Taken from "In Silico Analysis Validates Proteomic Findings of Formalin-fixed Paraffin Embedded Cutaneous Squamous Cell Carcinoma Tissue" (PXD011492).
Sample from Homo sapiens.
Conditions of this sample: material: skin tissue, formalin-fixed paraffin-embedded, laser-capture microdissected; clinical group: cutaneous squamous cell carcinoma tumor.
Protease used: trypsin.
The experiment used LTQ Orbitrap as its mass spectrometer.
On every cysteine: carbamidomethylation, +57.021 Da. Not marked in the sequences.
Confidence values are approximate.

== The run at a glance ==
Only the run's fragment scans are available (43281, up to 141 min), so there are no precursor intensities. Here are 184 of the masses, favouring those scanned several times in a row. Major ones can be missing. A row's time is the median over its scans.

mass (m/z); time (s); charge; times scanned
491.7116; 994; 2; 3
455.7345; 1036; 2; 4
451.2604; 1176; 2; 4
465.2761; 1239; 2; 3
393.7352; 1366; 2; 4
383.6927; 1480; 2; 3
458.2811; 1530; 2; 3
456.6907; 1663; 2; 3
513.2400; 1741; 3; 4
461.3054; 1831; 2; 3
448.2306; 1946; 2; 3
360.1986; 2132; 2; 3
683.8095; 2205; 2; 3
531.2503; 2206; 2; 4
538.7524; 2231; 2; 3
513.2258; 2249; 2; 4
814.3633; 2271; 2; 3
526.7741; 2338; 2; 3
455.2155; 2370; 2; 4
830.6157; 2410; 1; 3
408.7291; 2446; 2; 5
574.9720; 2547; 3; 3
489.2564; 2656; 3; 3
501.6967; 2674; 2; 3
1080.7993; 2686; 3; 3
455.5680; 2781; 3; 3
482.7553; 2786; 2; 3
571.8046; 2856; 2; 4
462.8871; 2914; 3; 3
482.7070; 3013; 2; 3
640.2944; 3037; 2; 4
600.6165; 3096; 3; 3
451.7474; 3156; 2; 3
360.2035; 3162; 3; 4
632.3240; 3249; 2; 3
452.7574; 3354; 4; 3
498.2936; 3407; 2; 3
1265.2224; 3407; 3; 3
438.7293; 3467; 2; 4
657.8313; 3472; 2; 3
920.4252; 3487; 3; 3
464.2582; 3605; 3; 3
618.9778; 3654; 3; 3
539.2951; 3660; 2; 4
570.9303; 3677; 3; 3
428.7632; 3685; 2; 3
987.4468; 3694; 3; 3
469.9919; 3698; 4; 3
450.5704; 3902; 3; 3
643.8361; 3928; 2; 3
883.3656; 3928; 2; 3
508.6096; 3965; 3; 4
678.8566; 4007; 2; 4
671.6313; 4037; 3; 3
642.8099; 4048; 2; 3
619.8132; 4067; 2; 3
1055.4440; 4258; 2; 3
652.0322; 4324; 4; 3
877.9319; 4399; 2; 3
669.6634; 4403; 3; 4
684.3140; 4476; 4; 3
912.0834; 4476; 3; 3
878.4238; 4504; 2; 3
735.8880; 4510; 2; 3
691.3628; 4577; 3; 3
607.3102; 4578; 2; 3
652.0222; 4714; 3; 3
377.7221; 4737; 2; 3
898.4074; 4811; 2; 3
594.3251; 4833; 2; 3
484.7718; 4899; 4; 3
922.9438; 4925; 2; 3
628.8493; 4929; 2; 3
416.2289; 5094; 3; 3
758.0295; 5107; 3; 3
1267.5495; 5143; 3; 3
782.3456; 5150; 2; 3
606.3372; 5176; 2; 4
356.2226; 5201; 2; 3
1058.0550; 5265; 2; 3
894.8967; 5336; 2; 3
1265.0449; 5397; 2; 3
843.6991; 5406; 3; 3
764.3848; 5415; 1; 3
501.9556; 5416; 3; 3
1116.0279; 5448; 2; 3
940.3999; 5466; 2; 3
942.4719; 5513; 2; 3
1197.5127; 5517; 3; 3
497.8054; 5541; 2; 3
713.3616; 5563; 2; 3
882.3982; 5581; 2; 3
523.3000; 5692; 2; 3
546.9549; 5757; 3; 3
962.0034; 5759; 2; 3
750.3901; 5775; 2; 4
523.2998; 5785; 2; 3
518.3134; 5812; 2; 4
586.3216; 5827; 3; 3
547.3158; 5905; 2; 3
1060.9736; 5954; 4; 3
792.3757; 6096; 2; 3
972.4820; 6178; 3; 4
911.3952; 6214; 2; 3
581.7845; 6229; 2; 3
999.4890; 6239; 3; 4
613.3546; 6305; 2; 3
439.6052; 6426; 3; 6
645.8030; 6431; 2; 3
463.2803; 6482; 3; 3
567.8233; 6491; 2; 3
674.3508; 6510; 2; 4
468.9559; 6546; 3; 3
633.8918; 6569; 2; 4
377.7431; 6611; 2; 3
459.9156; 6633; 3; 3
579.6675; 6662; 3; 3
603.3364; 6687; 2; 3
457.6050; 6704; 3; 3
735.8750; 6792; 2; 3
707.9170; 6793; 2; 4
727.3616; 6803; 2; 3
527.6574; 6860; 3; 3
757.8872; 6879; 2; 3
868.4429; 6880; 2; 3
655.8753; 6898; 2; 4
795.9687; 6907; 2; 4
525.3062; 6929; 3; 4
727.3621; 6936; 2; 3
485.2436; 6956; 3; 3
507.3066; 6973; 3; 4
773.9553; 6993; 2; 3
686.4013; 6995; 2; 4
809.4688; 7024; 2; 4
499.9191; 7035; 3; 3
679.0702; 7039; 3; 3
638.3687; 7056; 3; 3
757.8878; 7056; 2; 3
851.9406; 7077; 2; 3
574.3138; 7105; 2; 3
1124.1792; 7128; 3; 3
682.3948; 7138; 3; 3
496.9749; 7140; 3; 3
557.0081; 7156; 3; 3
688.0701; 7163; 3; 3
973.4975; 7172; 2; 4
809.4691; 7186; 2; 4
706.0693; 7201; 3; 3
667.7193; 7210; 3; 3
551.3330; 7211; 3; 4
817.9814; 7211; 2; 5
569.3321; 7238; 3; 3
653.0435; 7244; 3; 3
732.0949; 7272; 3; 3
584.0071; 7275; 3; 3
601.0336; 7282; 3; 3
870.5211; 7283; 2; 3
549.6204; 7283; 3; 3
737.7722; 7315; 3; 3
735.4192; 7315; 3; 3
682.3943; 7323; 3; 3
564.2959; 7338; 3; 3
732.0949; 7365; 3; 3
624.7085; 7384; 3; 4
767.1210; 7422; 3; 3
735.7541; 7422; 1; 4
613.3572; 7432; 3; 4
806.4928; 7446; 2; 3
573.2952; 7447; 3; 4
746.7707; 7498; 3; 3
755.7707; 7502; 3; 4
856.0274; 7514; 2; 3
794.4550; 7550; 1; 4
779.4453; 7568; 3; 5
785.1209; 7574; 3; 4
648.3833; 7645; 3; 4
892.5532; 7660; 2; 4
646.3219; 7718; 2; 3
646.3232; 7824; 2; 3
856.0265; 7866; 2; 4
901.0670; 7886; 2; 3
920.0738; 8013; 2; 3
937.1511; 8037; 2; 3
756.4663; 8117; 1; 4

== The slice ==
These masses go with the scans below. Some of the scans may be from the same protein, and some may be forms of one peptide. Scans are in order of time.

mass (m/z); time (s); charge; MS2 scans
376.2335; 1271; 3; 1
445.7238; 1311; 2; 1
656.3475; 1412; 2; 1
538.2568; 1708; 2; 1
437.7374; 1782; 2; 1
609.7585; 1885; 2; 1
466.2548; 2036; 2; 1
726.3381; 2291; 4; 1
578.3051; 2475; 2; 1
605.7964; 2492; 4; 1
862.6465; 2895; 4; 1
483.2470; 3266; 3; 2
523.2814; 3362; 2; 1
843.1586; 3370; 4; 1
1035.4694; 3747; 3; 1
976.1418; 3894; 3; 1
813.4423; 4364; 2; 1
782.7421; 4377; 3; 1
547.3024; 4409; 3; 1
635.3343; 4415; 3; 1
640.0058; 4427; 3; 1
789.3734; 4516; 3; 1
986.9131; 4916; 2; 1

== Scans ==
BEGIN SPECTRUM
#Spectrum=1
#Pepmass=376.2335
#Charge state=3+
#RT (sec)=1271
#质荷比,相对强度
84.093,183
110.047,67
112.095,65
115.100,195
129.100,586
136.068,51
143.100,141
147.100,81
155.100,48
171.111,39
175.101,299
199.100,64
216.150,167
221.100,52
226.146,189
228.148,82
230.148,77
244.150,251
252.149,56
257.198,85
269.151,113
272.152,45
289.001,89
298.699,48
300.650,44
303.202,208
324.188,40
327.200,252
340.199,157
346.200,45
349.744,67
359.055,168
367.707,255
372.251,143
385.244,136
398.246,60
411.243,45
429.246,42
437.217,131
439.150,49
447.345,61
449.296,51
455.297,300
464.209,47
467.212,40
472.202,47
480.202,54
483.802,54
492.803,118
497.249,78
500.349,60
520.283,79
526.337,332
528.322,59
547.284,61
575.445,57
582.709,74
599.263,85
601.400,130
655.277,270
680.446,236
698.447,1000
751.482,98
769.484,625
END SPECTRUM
Interpreted peaks: 372.251 (y3 +KPK), 500.349 (y4 +K), 601.400 (y5 +T), 698.447 (y6 +P), 769.484 (y7 +A), 385.244 (y7^2), 449.296 (y8^2 +K), 492.803 (y9^2 +S), 528.322 (y10^2 +A), 429.246 (b5), 129.100 (y1-H2O), 680.446 (y6-H2O), 751.482 (y7-H2O), 483.802 (y9-H2O^2), 340.199 (b4-H2O), 411.243 (b5-H2O), 327.200 (int PTK)
Top candidate: AASKAPTKKPK [99%]
From: Histone H1.0 (H1-0, P07305)

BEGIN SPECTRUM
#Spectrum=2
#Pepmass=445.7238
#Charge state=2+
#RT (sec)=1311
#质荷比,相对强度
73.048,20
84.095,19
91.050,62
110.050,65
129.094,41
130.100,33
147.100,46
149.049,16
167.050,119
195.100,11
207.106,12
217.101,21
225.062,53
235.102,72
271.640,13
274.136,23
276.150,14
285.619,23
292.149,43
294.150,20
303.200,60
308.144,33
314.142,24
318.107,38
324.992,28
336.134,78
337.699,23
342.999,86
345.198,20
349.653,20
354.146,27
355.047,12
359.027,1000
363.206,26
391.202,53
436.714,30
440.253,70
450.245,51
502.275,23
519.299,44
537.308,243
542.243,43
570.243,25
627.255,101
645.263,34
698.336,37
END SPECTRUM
Interpreted peaks: 303.200 (y3 +GVK), 440.253 (y4 +H), 537.308 (y5 +P), 354.146 (b3 +ESH), 645.263 (b6 +PHG), 336.134 (b3-H2O), 570.243 (b5-H2O), 285.619 (b5-H2O^2), 627.255 (b6-H2O), 436.714 (p-H2O^2), 294.150 (int HGV), 391.202 (int PHGV)
Top candidate: ESHPHGVK [95%]
From: Small acidic protein (SMAP, O00193)

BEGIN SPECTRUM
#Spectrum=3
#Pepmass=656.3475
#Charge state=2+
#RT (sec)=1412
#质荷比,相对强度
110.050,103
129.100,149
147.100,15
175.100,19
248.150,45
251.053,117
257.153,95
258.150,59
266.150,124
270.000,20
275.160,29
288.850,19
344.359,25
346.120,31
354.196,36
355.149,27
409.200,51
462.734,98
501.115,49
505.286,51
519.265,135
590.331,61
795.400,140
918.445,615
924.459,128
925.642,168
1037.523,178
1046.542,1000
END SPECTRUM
Interpreted peaks: 918.445 (y8), 1046.542 (y9 +K), 795.400 (b7), 924.459 (b8 +E), 462.734 (b8^2), 1037.523 (b9 +I), 519.265 (b9^2), 129.100 (y1-H2O), 258.150 (y2-NH3), 248.150 (b2-H2O), 346.120 (int SEE)
Top candidate: HKKGQSEEIQK [90%]
From: Large ribosomal subunit protein eL24 (RPL24, P83731)

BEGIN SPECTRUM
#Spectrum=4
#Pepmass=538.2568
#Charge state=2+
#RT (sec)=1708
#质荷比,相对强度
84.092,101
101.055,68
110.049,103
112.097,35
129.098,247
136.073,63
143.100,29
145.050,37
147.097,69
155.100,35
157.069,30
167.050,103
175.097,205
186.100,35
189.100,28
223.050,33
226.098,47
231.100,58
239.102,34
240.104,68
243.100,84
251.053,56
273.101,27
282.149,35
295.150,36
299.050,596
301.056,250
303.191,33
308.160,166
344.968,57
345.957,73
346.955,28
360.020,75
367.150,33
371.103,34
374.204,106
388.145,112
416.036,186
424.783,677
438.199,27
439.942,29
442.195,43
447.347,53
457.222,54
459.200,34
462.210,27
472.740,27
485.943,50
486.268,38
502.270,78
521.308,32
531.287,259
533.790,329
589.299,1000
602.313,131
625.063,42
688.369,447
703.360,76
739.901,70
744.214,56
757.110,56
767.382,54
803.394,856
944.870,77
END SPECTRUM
Interpreted peaks: 502.270 (y4), 589.299 (y5 +S), 688.369 (y6 +V), 803.394 (y7 +D), 388.145 (b4), 457.222 (y8-H2O^2)
Top candidate: SGQDVSQAQR [90%]
From: Putative neutrophil cytosol factor 1B (NCF1B, A6NI72) (or a close relative)

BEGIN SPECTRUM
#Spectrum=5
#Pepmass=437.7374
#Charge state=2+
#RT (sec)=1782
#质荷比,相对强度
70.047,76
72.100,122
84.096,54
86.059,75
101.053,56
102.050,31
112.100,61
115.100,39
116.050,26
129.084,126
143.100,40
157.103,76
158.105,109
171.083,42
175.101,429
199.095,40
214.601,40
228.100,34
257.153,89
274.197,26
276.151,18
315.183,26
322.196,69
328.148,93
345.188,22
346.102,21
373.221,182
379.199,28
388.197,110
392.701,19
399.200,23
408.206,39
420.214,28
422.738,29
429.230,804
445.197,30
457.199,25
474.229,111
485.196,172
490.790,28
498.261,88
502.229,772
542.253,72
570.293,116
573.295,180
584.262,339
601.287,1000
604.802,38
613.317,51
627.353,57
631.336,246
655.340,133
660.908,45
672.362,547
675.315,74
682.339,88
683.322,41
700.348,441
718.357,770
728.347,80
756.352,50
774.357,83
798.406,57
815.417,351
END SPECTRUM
Interpreted peaks: none made
Top candidate: no confident match

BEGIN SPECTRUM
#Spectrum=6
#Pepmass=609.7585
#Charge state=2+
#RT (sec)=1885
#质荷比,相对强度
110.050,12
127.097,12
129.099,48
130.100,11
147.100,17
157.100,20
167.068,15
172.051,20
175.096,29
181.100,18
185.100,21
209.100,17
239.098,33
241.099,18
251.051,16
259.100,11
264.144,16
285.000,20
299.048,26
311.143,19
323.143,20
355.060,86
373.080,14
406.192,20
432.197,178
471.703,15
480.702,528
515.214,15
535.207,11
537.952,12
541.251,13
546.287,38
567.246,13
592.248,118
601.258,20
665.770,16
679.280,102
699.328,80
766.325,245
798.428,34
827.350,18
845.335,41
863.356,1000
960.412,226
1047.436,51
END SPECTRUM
Interpreted peaks: 406.192 (y3 +ACR), 592.248 (y5 +GE), 679.280 (y6 +S), 766.325 (y7 +S), 863.356 (y8 +P), 960.412 (y9 +P), 480.702 (y9^2), 1047.436 (y10 +S), 259.100 (b3 +GNS), 845.335 (y8-H2O), 471.703 (y9-H2O^2), 515.214 (y10-H2O^2), 601.258 (p-NH3^2)
Top candidate: GNSPPSSGEACR [99%]
From: N-alpha-acetyltransferase 10 (NAA10, P41227)

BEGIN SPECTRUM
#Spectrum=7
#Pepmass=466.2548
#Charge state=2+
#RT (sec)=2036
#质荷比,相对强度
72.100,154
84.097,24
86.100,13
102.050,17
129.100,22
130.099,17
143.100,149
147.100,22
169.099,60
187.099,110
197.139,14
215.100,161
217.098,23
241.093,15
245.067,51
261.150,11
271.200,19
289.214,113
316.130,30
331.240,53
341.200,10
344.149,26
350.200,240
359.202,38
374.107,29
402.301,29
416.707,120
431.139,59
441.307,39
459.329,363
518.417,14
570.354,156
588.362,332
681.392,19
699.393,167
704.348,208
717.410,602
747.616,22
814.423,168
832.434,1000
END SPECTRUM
Interpreted peaks: 402.301 (y3 +LK[+14.0157]K), 459.329 (y4 +G), 588.362 (y5 +E), 717.410 (y6 +E), 359.202 (y6^2), 832.434 (y7 +D), 215.100 (b2 +VD), 344.149 (b3 +E), 129.100 (y1-H2O), 570.354 (y5-H2O), 699.393 (y6-H2O), 350.200 (y6-H2O^2), 814.423 (y7-H2O), 431.139 (int DEEG)
Top candidate: VDEEGLK[+14.0157]K [85%]
From: Protein S100-A2 (S100A2, P29034)

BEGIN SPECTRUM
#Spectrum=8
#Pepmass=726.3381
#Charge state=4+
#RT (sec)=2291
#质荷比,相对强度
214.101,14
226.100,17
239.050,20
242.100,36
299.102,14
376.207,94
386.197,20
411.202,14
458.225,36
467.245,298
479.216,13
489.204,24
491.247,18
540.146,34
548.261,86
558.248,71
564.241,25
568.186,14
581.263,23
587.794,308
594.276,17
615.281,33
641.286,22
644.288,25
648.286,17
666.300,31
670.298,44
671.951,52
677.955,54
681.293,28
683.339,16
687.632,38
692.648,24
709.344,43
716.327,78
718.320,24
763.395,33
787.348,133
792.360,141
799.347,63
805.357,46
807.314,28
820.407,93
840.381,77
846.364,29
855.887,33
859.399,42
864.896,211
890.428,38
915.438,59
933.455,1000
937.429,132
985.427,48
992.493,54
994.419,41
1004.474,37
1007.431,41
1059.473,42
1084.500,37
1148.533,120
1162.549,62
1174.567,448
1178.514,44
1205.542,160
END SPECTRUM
Interpreted peaks: 491.247 (y5), 548.261 (y6 +G), 763.395 (y8 +SK), 820.407 (y9 +G), 933.455 (y10 +P[+15.9949]), 1174.567 (y13 +P[+15.9949]GA), 587.794 (y13^2), 1084.500 (y24^2), 581.263 (b7), 792.360 (b10 +PGG), 1059.473 (b13 +PP[+15.9949]G), 864.896 (b20^2), 915.438 (y10-H2O), 458.225 (y10-H2O^2), 564.241 (b7-NH3), 718.320 (b9-NH3), 985.427 (b12-NH3), 855.887 (b20-H2O^2), 558.248 (int P[+15.9949]GSKGD)
Top candidate: GPSGPQGPGGPP[+15.9949]GPKGNSGEP[+15.9949]GAP[+15.9949]GSKGDTGAK [35%]
From: Collagen alpha-1(I) chain (COL1A1, P02452), if the peptide is right

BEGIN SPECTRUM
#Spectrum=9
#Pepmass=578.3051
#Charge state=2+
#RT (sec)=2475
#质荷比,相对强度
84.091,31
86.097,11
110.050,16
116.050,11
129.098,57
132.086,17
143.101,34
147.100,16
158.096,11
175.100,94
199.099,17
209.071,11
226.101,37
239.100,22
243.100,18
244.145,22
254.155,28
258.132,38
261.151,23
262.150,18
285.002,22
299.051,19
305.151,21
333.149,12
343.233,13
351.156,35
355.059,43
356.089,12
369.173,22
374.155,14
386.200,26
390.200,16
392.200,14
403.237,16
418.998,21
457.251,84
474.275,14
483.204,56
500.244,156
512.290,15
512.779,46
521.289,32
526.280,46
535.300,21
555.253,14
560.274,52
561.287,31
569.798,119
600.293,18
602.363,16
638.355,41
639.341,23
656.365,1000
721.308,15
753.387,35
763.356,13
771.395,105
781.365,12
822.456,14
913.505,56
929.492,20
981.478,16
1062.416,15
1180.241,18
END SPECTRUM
Interpreted peaks: 656.365 (y6), 771.395 (y7 +D), 386.200 (y7^2), 913.505 (y8 +K[+14.0157]), 457.251 (y8^2), 521.289 (y9^2 +Q), 500.244 (b4), 753.387 (b7 +PGV), 981.478 (b9 +LD), 638.355 (y6-H2O), 639.341 (y6-NH3), 512.290 (y9-H2O^2), 512.779 (y9-NH3^2), 569.798 (p-NH3^2), 369.173 (int DPGV), 86.097 (imm(L/I))
Top candidate: NQK[+14.0157]DPGVLDR [90%]
From: Protein S100-A11 (S100A11, P31949)

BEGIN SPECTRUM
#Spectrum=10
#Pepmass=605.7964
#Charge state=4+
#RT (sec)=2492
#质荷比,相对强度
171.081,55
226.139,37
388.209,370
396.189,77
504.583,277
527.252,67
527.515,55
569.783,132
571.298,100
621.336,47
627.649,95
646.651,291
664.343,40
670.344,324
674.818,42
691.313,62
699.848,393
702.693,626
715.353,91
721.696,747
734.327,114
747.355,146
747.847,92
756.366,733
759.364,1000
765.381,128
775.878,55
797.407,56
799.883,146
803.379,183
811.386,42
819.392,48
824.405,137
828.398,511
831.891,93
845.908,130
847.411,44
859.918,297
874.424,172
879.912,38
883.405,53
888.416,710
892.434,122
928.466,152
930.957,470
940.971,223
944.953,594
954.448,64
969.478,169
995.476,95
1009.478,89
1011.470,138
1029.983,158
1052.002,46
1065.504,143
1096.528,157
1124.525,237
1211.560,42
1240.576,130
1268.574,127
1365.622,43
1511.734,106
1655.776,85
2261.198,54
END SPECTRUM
Interpreted peaks: 928.466 (y10), 571.298 (y12^2 +GR), 699.848 (y15^2 +GEA), 1511.734 (y16 +P[+15.9949]), 756.366 (y16^2), 504.583 (y16^3), 799.883 (y17^2 +S), 1655.776 (y18 +G), 828.398 (y18^2), 892.434 (y19^2 +K), 940.971 (y20^2 +P), 627.649 (y20^3), 969.478 (y21^2 +G), 646.651 (y21^3), 670.344 (y22^3 +A), 702.693 (y23^3 +P), 721.696 (y24^3 +G), 569.783 (y25^4 +P[+15.9949]), 765.381 (b9), 803.379 (b18^2), 831.891 (b19^2 +G), 797.407 (y9-H2O), 747.355 (y16-H2O^2), 819.392 (y18-H2O^2)
Top candidate: GSP[+15.9949]GPAGPKGSP[+15.9949]GEAGRP[+15.9949]GEAGLP[+15.9949]GAK [65%]
From: Collagen alpha-1(I) chain (COL1A1, P02452), if the peptide is right

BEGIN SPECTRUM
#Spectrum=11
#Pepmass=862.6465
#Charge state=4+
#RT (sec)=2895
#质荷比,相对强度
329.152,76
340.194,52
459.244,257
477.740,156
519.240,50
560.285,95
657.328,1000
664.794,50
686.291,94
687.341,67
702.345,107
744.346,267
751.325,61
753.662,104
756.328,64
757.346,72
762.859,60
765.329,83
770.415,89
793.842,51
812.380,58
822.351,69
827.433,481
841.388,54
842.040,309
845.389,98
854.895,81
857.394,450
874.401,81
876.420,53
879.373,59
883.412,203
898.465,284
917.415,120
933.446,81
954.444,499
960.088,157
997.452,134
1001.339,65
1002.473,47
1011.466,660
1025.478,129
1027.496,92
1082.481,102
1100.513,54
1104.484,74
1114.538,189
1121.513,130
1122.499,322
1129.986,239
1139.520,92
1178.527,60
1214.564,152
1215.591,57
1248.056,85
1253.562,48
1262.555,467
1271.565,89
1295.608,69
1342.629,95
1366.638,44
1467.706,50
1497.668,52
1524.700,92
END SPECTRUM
Interpreted peaks: 519.240 (y5), 744.346 (y8 +GPA), 857.394 (y9 +P[+15.9949]), 954.444 (y10 +P), 1011.466 (y11 +G), 1139.520 (y12 +Q), 1295.608 (y14 +GV), 1121.513 (y12-H2O), 1122.499 (y12-NH3)
Top candidate: GNSGEP[+15.9949]GAP[+15.9949]GSKGDTGAKGEP[+15.9949]GPVGVQGPP[+15.9949]GPAGEEGK [30%]
From: Collagen alpha-1(I) chain (COL1A1, P02452), if the peptide is right

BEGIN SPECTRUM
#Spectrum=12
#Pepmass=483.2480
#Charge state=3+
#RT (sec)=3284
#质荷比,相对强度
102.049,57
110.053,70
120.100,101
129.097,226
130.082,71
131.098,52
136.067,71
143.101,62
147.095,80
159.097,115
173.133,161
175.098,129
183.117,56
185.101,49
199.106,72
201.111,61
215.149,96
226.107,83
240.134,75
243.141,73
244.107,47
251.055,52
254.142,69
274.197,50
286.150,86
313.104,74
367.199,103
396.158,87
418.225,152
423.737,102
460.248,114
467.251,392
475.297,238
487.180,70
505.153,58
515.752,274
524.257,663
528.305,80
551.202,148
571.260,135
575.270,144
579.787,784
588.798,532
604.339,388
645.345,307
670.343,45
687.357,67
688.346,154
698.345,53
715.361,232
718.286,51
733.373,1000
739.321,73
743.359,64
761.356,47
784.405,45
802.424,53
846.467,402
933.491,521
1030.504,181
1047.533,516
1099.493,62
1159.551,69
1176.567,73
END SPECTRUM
Interpreted peaks: 475.297 (y4), 604.339 (y5 +E), 733.373 (y6 +E), 367.199 (y6^2), 846.467 (y7 +L), 423.737 (y7^2), 933.491 (y8 +S), 467.251 (y8^2), 1047.533 (y9 +N), 1176.567 (y10 +E), 588.798 (y10^2), 645.345 (y11^2 +L), 715.361 (b7), 1030.504 (y9-NH3), 515.752 (y9-NH3^2), 1159.551 (y10-NH3), 579.787 (y10-H2O^2), 698.345 (b7-NH3)
Top candidate: ASLENSLEETK[+14.0157]GR [85%]
From: Keratin, type I cytoskeletal 14 (KRT14, P02533) (or a close relative)

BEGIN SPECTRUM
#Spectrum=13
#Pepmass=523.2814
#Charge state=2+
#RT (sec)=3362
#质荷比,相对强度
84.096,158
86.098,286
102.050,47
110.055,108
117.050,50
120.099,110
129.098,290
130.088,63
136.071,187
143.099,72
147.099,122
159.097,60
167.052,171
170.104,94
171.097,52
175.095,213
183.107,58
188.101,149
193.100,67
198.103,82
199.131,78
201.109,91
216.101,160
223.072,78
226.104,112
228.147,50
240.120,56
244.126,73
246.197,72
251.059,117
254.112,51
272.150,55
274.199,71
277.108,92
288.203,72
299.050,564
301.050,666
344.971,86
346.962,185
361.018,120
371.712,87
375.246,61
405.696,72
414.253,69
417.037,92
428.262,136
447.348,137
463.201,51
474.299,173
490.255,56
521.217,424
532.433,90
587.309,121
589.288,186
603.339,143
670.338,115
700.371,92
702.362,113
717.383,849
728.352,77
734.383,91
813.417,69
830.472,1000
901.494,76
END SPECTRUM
Interpreted peaks: 474.299 (y4), 717.383 (y6 +EN), 830.472 (y7 +L), 216.101 (b2 +SQ), 130.088 (y1-NH3), 700.371 (y6-NH3), 188.101 (a2), 86.098 (imm(L/I))
Top candidate: SQLENQKAK [75%]
From: Ankyrin repeat domain-containing protein 30B (ANKRD30B, Q9BXX2), if the peptide is right

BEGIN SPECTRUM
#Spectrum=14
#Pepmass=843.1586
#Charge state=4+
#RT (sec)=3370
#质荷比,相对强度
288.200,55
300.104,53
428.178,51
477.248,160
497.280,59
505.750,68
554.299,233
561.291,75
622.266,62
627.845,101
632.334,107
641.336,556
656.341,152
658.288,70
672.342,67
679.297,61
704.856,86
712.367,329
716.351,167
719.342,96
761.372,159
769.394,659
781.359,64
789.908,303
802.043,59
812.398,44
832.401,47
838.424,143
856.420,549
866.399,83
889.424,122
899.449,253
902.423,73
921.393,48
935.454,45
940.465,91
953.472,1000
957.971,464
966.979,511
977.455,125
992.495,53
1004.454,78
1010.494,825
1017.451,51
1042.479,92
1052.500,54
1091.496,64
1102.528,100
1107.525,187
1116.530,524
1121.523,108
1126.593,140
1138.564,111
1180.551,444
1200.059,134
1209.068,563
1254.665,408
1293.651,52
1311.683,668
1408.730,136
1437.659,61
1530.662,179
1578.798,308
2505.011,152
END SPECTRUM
Interpreted peaks: none made
Top candidate: unknown

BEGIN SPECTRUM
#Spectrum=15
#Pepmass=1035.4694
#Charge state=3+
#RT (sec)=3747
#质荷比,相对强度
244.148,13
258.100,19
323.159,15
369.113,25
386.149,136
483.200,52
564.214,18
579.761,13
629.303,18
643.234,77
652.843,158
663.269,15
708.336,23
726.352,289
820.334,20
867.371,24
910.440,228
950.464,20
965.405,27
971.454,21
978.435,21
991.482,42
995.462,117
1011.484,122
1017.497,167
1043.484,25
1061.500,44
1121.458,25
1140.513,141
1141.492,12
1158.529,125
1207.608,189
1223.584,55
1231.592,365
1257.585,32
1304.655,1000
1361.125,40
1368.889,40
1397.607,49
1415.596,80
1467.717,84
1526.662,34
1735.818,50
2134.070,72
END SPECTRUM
Interpreted peaks: 629.303 (y5), 726.352 (y6 +P), 910.440 (y8 +PS), 1011.484 (y9 +T), 1207.608 (y11 +PV), 1304.655 (y12 +P), 652.843 (y12^2), 1467.717 (y13 +Y), 1231.592 (y21^2), 386.149 (b3 +CPQ), 483.200 (b4 +P), 643.234 (b5 +C), 965.405 (b8 +PPQ), 1061.500 (y18-H2O^2)
Top candidate: CPQPCPPQQCQQKYPPVTPSPPCQPK [90%]
From: Small proline-rich protein 2B (SPRR2B, P35325) (or a close relative)

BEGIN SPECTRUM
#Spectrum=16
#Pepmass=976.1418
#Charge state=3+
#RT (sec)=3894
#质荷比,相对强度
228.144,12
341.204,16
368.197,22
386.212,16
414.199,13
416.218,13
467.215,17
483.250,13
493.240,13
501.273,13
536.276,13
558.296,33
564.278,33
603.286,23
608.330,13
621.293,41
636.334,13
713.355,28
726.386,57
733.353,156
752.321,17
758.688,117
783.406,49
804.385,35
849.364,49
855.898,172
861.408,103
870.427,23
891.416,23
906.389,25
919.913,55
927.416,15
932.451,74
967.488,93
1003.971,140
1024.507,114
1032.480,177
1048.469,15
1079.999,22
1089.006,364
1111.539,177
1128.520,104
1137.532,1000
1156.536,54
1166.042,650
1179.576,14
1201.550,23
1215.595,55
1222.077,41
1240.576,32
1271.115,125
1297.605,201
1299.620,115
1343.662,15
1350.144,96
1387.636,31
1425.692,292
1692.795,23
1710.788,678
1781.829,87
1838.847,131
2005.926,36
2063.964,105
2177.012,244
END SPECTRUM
Interpreted peaks: 414.199 (y6^2), 1297.605 (y10), 1425.692 (y11 +K), 713.355 (y11^2), 870.427 (y14^2 +NTV), 1299.620 (b12)
Top candidate: LCTMPPVGTDLNTVKDQLNEM[+15.9949]KEFK as its M+2 isotope [45%]
From: Microtubule-actin cross-linking factor 1, isoforms 6/7 (MACF1, O94854), if the peptide is right

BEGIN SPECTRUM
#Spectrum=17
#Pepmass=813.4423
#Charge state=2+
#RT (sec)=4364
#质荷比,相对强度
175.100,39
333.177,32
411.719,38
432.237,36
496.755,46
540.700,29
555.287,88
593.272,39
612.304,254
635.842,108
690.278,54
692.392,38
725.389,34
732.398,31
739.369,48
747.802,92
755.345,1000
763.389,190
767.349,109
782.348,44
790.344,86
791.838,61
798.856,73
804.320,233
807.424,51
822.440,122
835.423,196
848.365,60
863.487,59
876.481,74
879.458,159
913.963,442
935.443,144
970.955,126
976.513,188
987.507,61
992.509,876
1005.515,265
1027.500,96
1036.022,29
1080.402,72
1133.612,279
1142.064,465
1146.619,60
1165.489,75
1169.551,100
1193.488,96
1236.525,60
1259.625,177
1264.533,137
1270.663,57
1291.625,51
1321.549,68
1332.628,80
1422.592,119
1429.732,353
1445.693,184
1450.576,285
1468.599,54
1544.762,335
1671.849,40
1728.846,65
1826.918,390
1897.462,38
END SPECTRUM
Interpreted peaks: 333.177 (y3 +GEK), 432.237 (y4 +V), 763.389 (y7 +PSF), 876.481 (y8 +L), 1005.515 (y9 +E), 1133.612 (y10 +K), 1270.663 (y11 +H), 635.842 (y11^2), 692.392 (y12^2 +L), 863.487 (b7), 987.507 (y9-H2O), 732.398 (b6-H2O)
Top candidate: ELLHKELPSFVGEK [90%]
From: Protein S100-A2 (S100A2, P29034)

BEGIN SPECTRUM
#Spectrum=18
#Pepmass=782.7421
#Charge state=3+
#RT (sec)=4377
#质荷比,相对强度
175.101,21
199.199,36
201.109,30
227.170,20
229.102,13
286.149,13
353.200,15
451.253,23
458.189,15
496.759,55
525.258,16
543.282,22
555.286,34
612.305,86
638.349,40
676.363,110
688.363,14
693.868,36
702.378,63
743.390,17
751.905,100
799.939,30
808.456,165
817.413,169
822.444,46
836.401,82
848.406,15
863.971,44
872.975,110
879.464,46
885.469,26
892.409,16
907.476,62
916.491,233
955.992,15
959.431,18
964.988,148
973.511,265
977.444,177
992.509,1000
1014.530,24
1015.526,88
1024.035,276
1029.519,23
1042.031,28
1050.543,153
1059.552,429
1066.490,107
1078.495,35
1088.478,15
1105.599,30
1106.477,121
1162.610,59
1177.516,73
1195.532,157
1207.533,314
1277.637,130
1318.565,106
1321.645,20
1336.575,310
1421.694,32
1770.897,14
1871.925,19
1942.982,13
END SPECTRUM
Interpreted peaks: 638.349 (y11^2), 702.378 (y12^2 +Q), 751.905 (y13^2 +V), 808.456 (y14^2 +L), 872.975 (y15^2 +E), 916.491 (y16^2 +S), 973.511 (y17^2 +N), 1024.035 (y18^2 +T), 1059.552 (y19^2 +A), 885.469 (y7-NH3), 693.868 (y12-NH3^2), 799.939 (y14-NH3^2), 863.971 (y15-H2O^2), 1015.526 (y18-NH3^2), 1050.543 (y19-H2O^2)
Top candidate: EVATNSELVQSGK[+14.0157]SEISELRR [35%]
From: Keratin, type I cytoskeletal 14 (KRT14, P02533) (or a close relative), if the peptide is right

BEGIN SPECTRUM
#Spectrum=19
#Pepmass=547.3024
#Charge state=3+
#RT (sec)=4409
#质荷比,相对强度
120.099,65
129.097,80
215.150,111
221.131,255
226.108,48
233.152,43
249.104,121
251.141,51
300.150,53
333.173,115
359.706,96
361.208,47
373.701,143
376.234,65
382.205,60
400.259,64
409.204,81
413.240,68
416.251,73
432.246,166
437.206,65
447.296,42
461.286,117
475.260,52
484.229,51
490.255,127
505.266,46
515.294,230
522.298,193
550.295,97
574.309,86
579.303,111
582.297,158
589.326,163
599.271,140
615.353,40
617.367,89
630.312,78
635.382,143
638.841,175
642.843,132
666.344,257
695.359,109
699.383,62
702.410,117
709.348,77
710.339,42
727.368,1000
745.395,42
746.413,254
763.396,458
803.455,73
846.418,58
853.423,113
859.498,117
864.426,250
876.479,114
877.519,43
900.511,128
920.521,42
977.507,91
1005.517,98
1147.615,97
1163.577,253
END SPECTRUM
Against scan 17, the neutral mass is about 14.02 Da heavier. The peaks in common include that scan's y3, y4, y7, y8 and y9. Shifted by that mass, divided by the ion's charge: scan 17's b7 to 877.519, y10 to 1147.615, y11^2 to 642.843, y12^2 to 699.383.
Interpreted peaks: 333.173 (y3 +GEK), 432.246 (y4 +V), 579.303 (y5 +F), 666.344 (y6 +S), 763.396 (y7 +P), 382.205 (y7^2), 876.479 (y8 +L), 1005.517 (y9 +E), 1147.615 (y10 +K[+14.0157]), 574.309 (y10^2), 642.843 (y11^2 +H), 699.383 (y12^2 +L), 635.382 (b5), 877.519 (b7 +EL), 745.395 (y7-H2O), 475.260 (b4-H2O), 617.367 (b5-H2O), 746.413 (b6-H2O), 859.498 (b7-H2O), 522.298 (b9-H2O^2)
Top candidate: ELLHK[+14.0157]ELPSFVGEK [90%]
From: Protein S100-A2 (S100A2, P29034)

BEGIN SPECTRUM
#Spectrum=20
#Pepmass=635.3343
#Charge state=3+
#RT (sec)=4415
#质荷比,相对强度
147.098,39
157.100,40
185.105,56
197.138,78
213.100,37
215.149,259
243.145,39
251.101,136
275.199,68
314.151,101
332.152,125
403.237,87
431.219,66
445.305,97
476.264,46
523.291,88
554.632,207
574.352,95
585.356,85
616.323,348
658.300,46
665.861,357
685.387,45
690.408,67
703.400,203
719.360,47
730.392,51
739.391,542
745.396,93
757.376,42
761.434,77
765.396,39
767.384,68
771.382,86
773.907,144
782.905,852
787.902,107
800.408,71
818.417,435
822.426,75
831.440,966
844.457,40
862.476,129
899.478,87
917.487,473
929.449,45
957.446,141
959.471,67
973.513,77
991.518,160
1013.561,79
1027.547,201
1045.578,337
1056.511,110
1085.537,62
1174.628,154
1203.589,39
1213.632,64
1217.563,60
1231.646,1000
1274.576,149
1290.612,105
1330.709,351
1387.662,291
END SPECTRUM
Interpreted peaks: 445.305 (y4), 574.352 (y5 +E), 703.400 (y6 +E), 818.417 (y7 +D), 917.487 (y8 +V), 1045.578 (y9 +K), 523.291 (y9^2), 1174.628 (y10 +E), 1231.646 (y11 +G), 616.323 (y11^2), 1330.709 (y12 +V), 665.861 (y12^2), 739.391 (y13^2 +F), 782.905 (y14^2 +S), 831.440 (y15^2 +P), 685.387 (y6-H2O), 800.408 (y7-H2O), 899.478 (y8-H2O), 1213.632 (y11-H2O), 730.392 (y13-H2O^2), 773.907 (y14-H2O^2), 822.426 (y15-H2O^2)
Top candidate: ELPSFVGEKVDEEGLKK [99%]
From: Protein S100-A2 (S100A2, P29034)

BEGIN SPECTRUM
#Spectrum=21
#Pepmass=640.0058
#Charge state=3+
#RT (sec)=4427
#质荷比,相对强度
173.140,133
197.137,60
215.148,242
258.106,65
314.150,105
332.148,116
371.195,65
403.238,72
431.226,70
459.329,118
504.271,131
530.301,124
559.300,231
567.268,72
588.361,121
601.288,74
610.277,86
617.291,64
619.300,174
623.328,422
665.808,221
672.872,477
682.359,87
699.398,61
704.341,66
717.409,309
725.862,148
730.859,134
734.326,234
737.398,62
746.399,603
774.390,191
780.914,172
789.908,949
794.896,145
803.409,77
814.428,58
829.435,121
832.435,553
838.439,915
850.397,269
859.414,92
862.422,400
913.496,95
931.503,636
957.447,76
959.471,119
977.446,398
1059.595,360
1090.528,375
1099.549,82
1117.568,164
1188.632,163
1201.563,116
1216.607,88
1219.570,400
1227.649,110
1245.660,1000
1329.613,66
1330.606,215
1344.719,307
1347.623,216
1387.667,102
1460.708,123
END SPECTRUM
Against scan 20, this peptide measures about 14.01 Da heavier. Moved by the same mass: that scan's y4 to 459.329, y5 to 588.361, y6 to 717.409, y7 to 832.435, y8 to 931.503.
Interpreted peaks: 459.329 (y4), 588.361 (y5 +E), 717.409 (y6 +E), 832.435 (y7 +D), 931.503 (y8 +V), 1059.595 (y9 +K), 530.301 (y9^2), 1188.632 (y10 +E), 1245.660 (y11 +G), 623.328 (y11^2), 1344.719 (y12 +V), 672.872 (y12^2), 746.399 (y13^2 +F), 789.908 (y14^2 +S), 838.439 (y15^2 +P), 559.300 (y15^3), 859.414 (b8), 699.398 (y6-H2O), 814.428 (y7-H2O), 913.496 (y8-H2O), 1227.649 (y11-H2O), 737.398 (y13-H2O^2), 780.914 (y14-H2O^2), 829.435 (y15-H2O^2), 431.226 (int PSFV), 617.291 (int PSFVGE)
Top candidate: ELPSFVGEKVDEEGLK[+14.0157]K [75%] or ELPSFVGEKVDEEGLKK[+14.0157] [5%]
From: Protein S100-A2 (S100A2, P29034)

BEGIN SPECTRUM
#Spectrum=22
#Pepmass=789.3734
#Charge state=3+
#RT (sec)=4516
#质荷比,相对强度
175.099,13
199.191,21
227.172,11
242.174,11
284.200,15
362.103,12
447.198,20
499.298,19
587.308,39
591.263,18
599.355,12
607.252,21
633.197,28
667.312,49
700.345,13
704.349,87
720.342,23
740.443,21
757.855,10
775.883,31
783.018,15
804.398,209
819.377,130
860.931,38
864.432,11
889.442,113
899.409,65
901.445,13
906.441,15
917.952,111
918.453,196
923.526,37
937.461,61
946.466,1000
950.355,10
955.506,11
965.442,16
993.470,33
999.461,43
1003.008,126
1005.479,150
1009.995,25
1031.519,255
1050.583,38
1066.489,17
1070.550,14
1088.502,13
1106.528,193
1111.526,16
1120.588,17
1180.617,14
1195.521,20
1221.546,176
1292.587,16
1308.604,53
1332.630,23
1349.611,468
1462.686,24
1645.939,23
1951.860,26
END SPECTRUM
Interpreted peaks: 607.252 (y6), 720.342 (y7 +L), 906.441 (y9 +SV), 993.470 (y10 +S), 775.883 (y16^2), 804.398 (y17^2 +G), 860.931 (y18^2 +I), 889.442 (y19^2 +G), 917.952 (y20^2 +G), 946.466 (y21^2 +G), 1003.008 (y22^2 +I), 1031.519 (y23^2 +G), 1111.526 (y24^2 +C), 362.103 (b4), 937.461 (y21-H2O^2), 918.453 (y20^2 iso1)
Top candidate: GSCGIGGGIGGGSSRISSVLAGGSCR [99%]
From: Keratin, type I cytoskeletal 14 (KRT14, P02533) (or a close relative)

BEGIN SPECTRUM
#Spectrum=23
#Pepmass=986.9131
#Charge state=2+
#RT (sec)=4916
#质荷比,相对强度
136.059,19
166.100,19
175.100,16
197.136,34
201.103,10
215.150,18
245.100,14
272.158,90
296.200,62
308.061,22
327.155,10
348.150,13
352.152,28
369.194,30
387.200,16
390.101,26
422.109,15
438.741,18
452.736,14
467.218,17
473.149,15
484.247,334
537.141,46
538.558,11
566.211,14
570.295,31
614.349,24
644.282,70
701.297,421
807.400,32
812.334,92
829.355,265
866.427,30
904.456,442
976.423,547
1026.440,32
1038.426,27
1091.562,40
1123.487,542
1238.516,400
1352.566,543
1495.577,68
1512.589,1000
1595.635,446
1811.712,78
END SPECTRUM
Interpreted peaks: 387.200 (y3 +DRP), 484.247 (y4 +P), 644.282 (y5 +C), 701.297 (y6 +G), 829.355 (y7 +Q), 976.423 (y8 +F), 1123.487 (y9 +F), 1238.516 (y10 +D), 1352.566 (y11 +N), 1512.589 (y12 +C), 467.218 (y4-NH3), 812.334 (y7-NH3), 422.109 (int M[+15.9949]CN), 537.141 (int M[+15.9949]CND)
Top candidate: ITVM[+15.9949]CNDFFQGCPDRP [99%]
From: Protein S100-A2 (S100A2, P29034)

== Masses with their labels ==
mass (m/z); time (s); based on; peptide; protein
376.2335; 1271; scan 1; AASKAPTKKPK; H1-0
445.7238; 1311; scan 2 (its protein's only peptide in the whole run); ESHPHGVK; SMAP (rests on one peptide)
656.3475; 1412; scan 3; HKKGQSEEIQK; RPL24
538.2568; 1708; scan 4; SGQDVSQAQR; NCF1B (or a close relative)
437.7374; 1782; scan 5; no label; -
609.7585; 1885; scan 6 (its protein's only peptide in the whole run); GNSPPSSGEACR; NAA10 (rests on one peptide)
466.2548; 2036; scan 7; VDEEGLK[+14.0157]K; S100A2
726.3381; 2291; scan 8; GPSGPQGPGGPP[+15.9949]GPKGNSGEP[+15.9949]GAP[+15.9949]GSKGDTGAK (only a guess); COL1A1, if the peptide is right
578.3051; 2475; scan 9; NQK[+14.0157]DPGVLDR; S100A11
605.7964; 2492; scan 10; GSP[+15.9949]GPAGPKGSP[+15.9949]GEAGRP[+15.9949]GEAGLP[+15.9949]GAK (uncertain); COL1A1, if the peptide is right
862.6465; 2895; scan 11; GNSGEP[+15.9949]GAP[+15.9949]GSKGDTGAKGEP[+15.9949]GPVGVQGPP[+15.9949]GPAGEEGK (only a guess); COL1A1, if the peptide is right
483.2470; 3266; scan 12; ASLENSLEETK[+14.0157]GR; KRT14 (or a close relative)
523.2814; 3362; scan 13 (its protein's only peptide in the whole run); SQLENQKAK (uncertain); ANKRD30B, if the peptide is right (rests on one peptide)
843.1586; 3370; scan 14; no label; -
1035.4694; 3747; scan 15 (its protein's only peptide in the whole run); CPQPCPPQQCQQKYPPVTPSPPCQPK; SPRR2B (or a close relative) (rests on one peptide)
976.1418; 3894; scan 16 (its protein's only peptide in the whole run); LCTMPPVGTDLNTVKDQLNEM[+15.9949]KEFK as its M+2 isotope (only a guess); MACF1, if the peptide is right (rests on one peptide)
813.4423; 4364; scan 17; ELLHKELPSFVGEK; S100A2
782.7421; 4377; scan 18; EVATNSELVQSGK[+14.0157]SEISELRR (only a guess); KRT14 (or a close relative), if the peptide is right
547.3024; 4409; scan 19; ELLHK[+14.0157]ELPSFVGEK; S100A2
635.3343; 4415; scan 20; ELPSFVGEKVDEEGLKK; S100A2
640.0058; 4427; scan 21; ELPSFVGEKVDEEGLK[+14.0157]K (site uncertain); S100A2
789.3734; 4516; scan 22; GSCGIGGGIGGGSSRISSVLAGGSCR; KRT14 (or a close relative)
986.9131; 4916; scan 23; ITVM[+15.9949]CNDFFQGCPDRP; S100A2

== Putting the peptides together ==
- Scans 7, 17, 19, 20, 21 and 23: 4 peptides of Protein S100-A2 (S100A2, P29034). These scans cover residues 37-58 and 83-98 of its 98 residues.
- Scans 12 and 22: 2 peptides of Keratin, type I cytoskeletal 14 (KRT14, P02533). These scans cover residues 16-41 and 353-365 of its 472 residues. Each could also come from a close relative. Scan 18 may belong here too.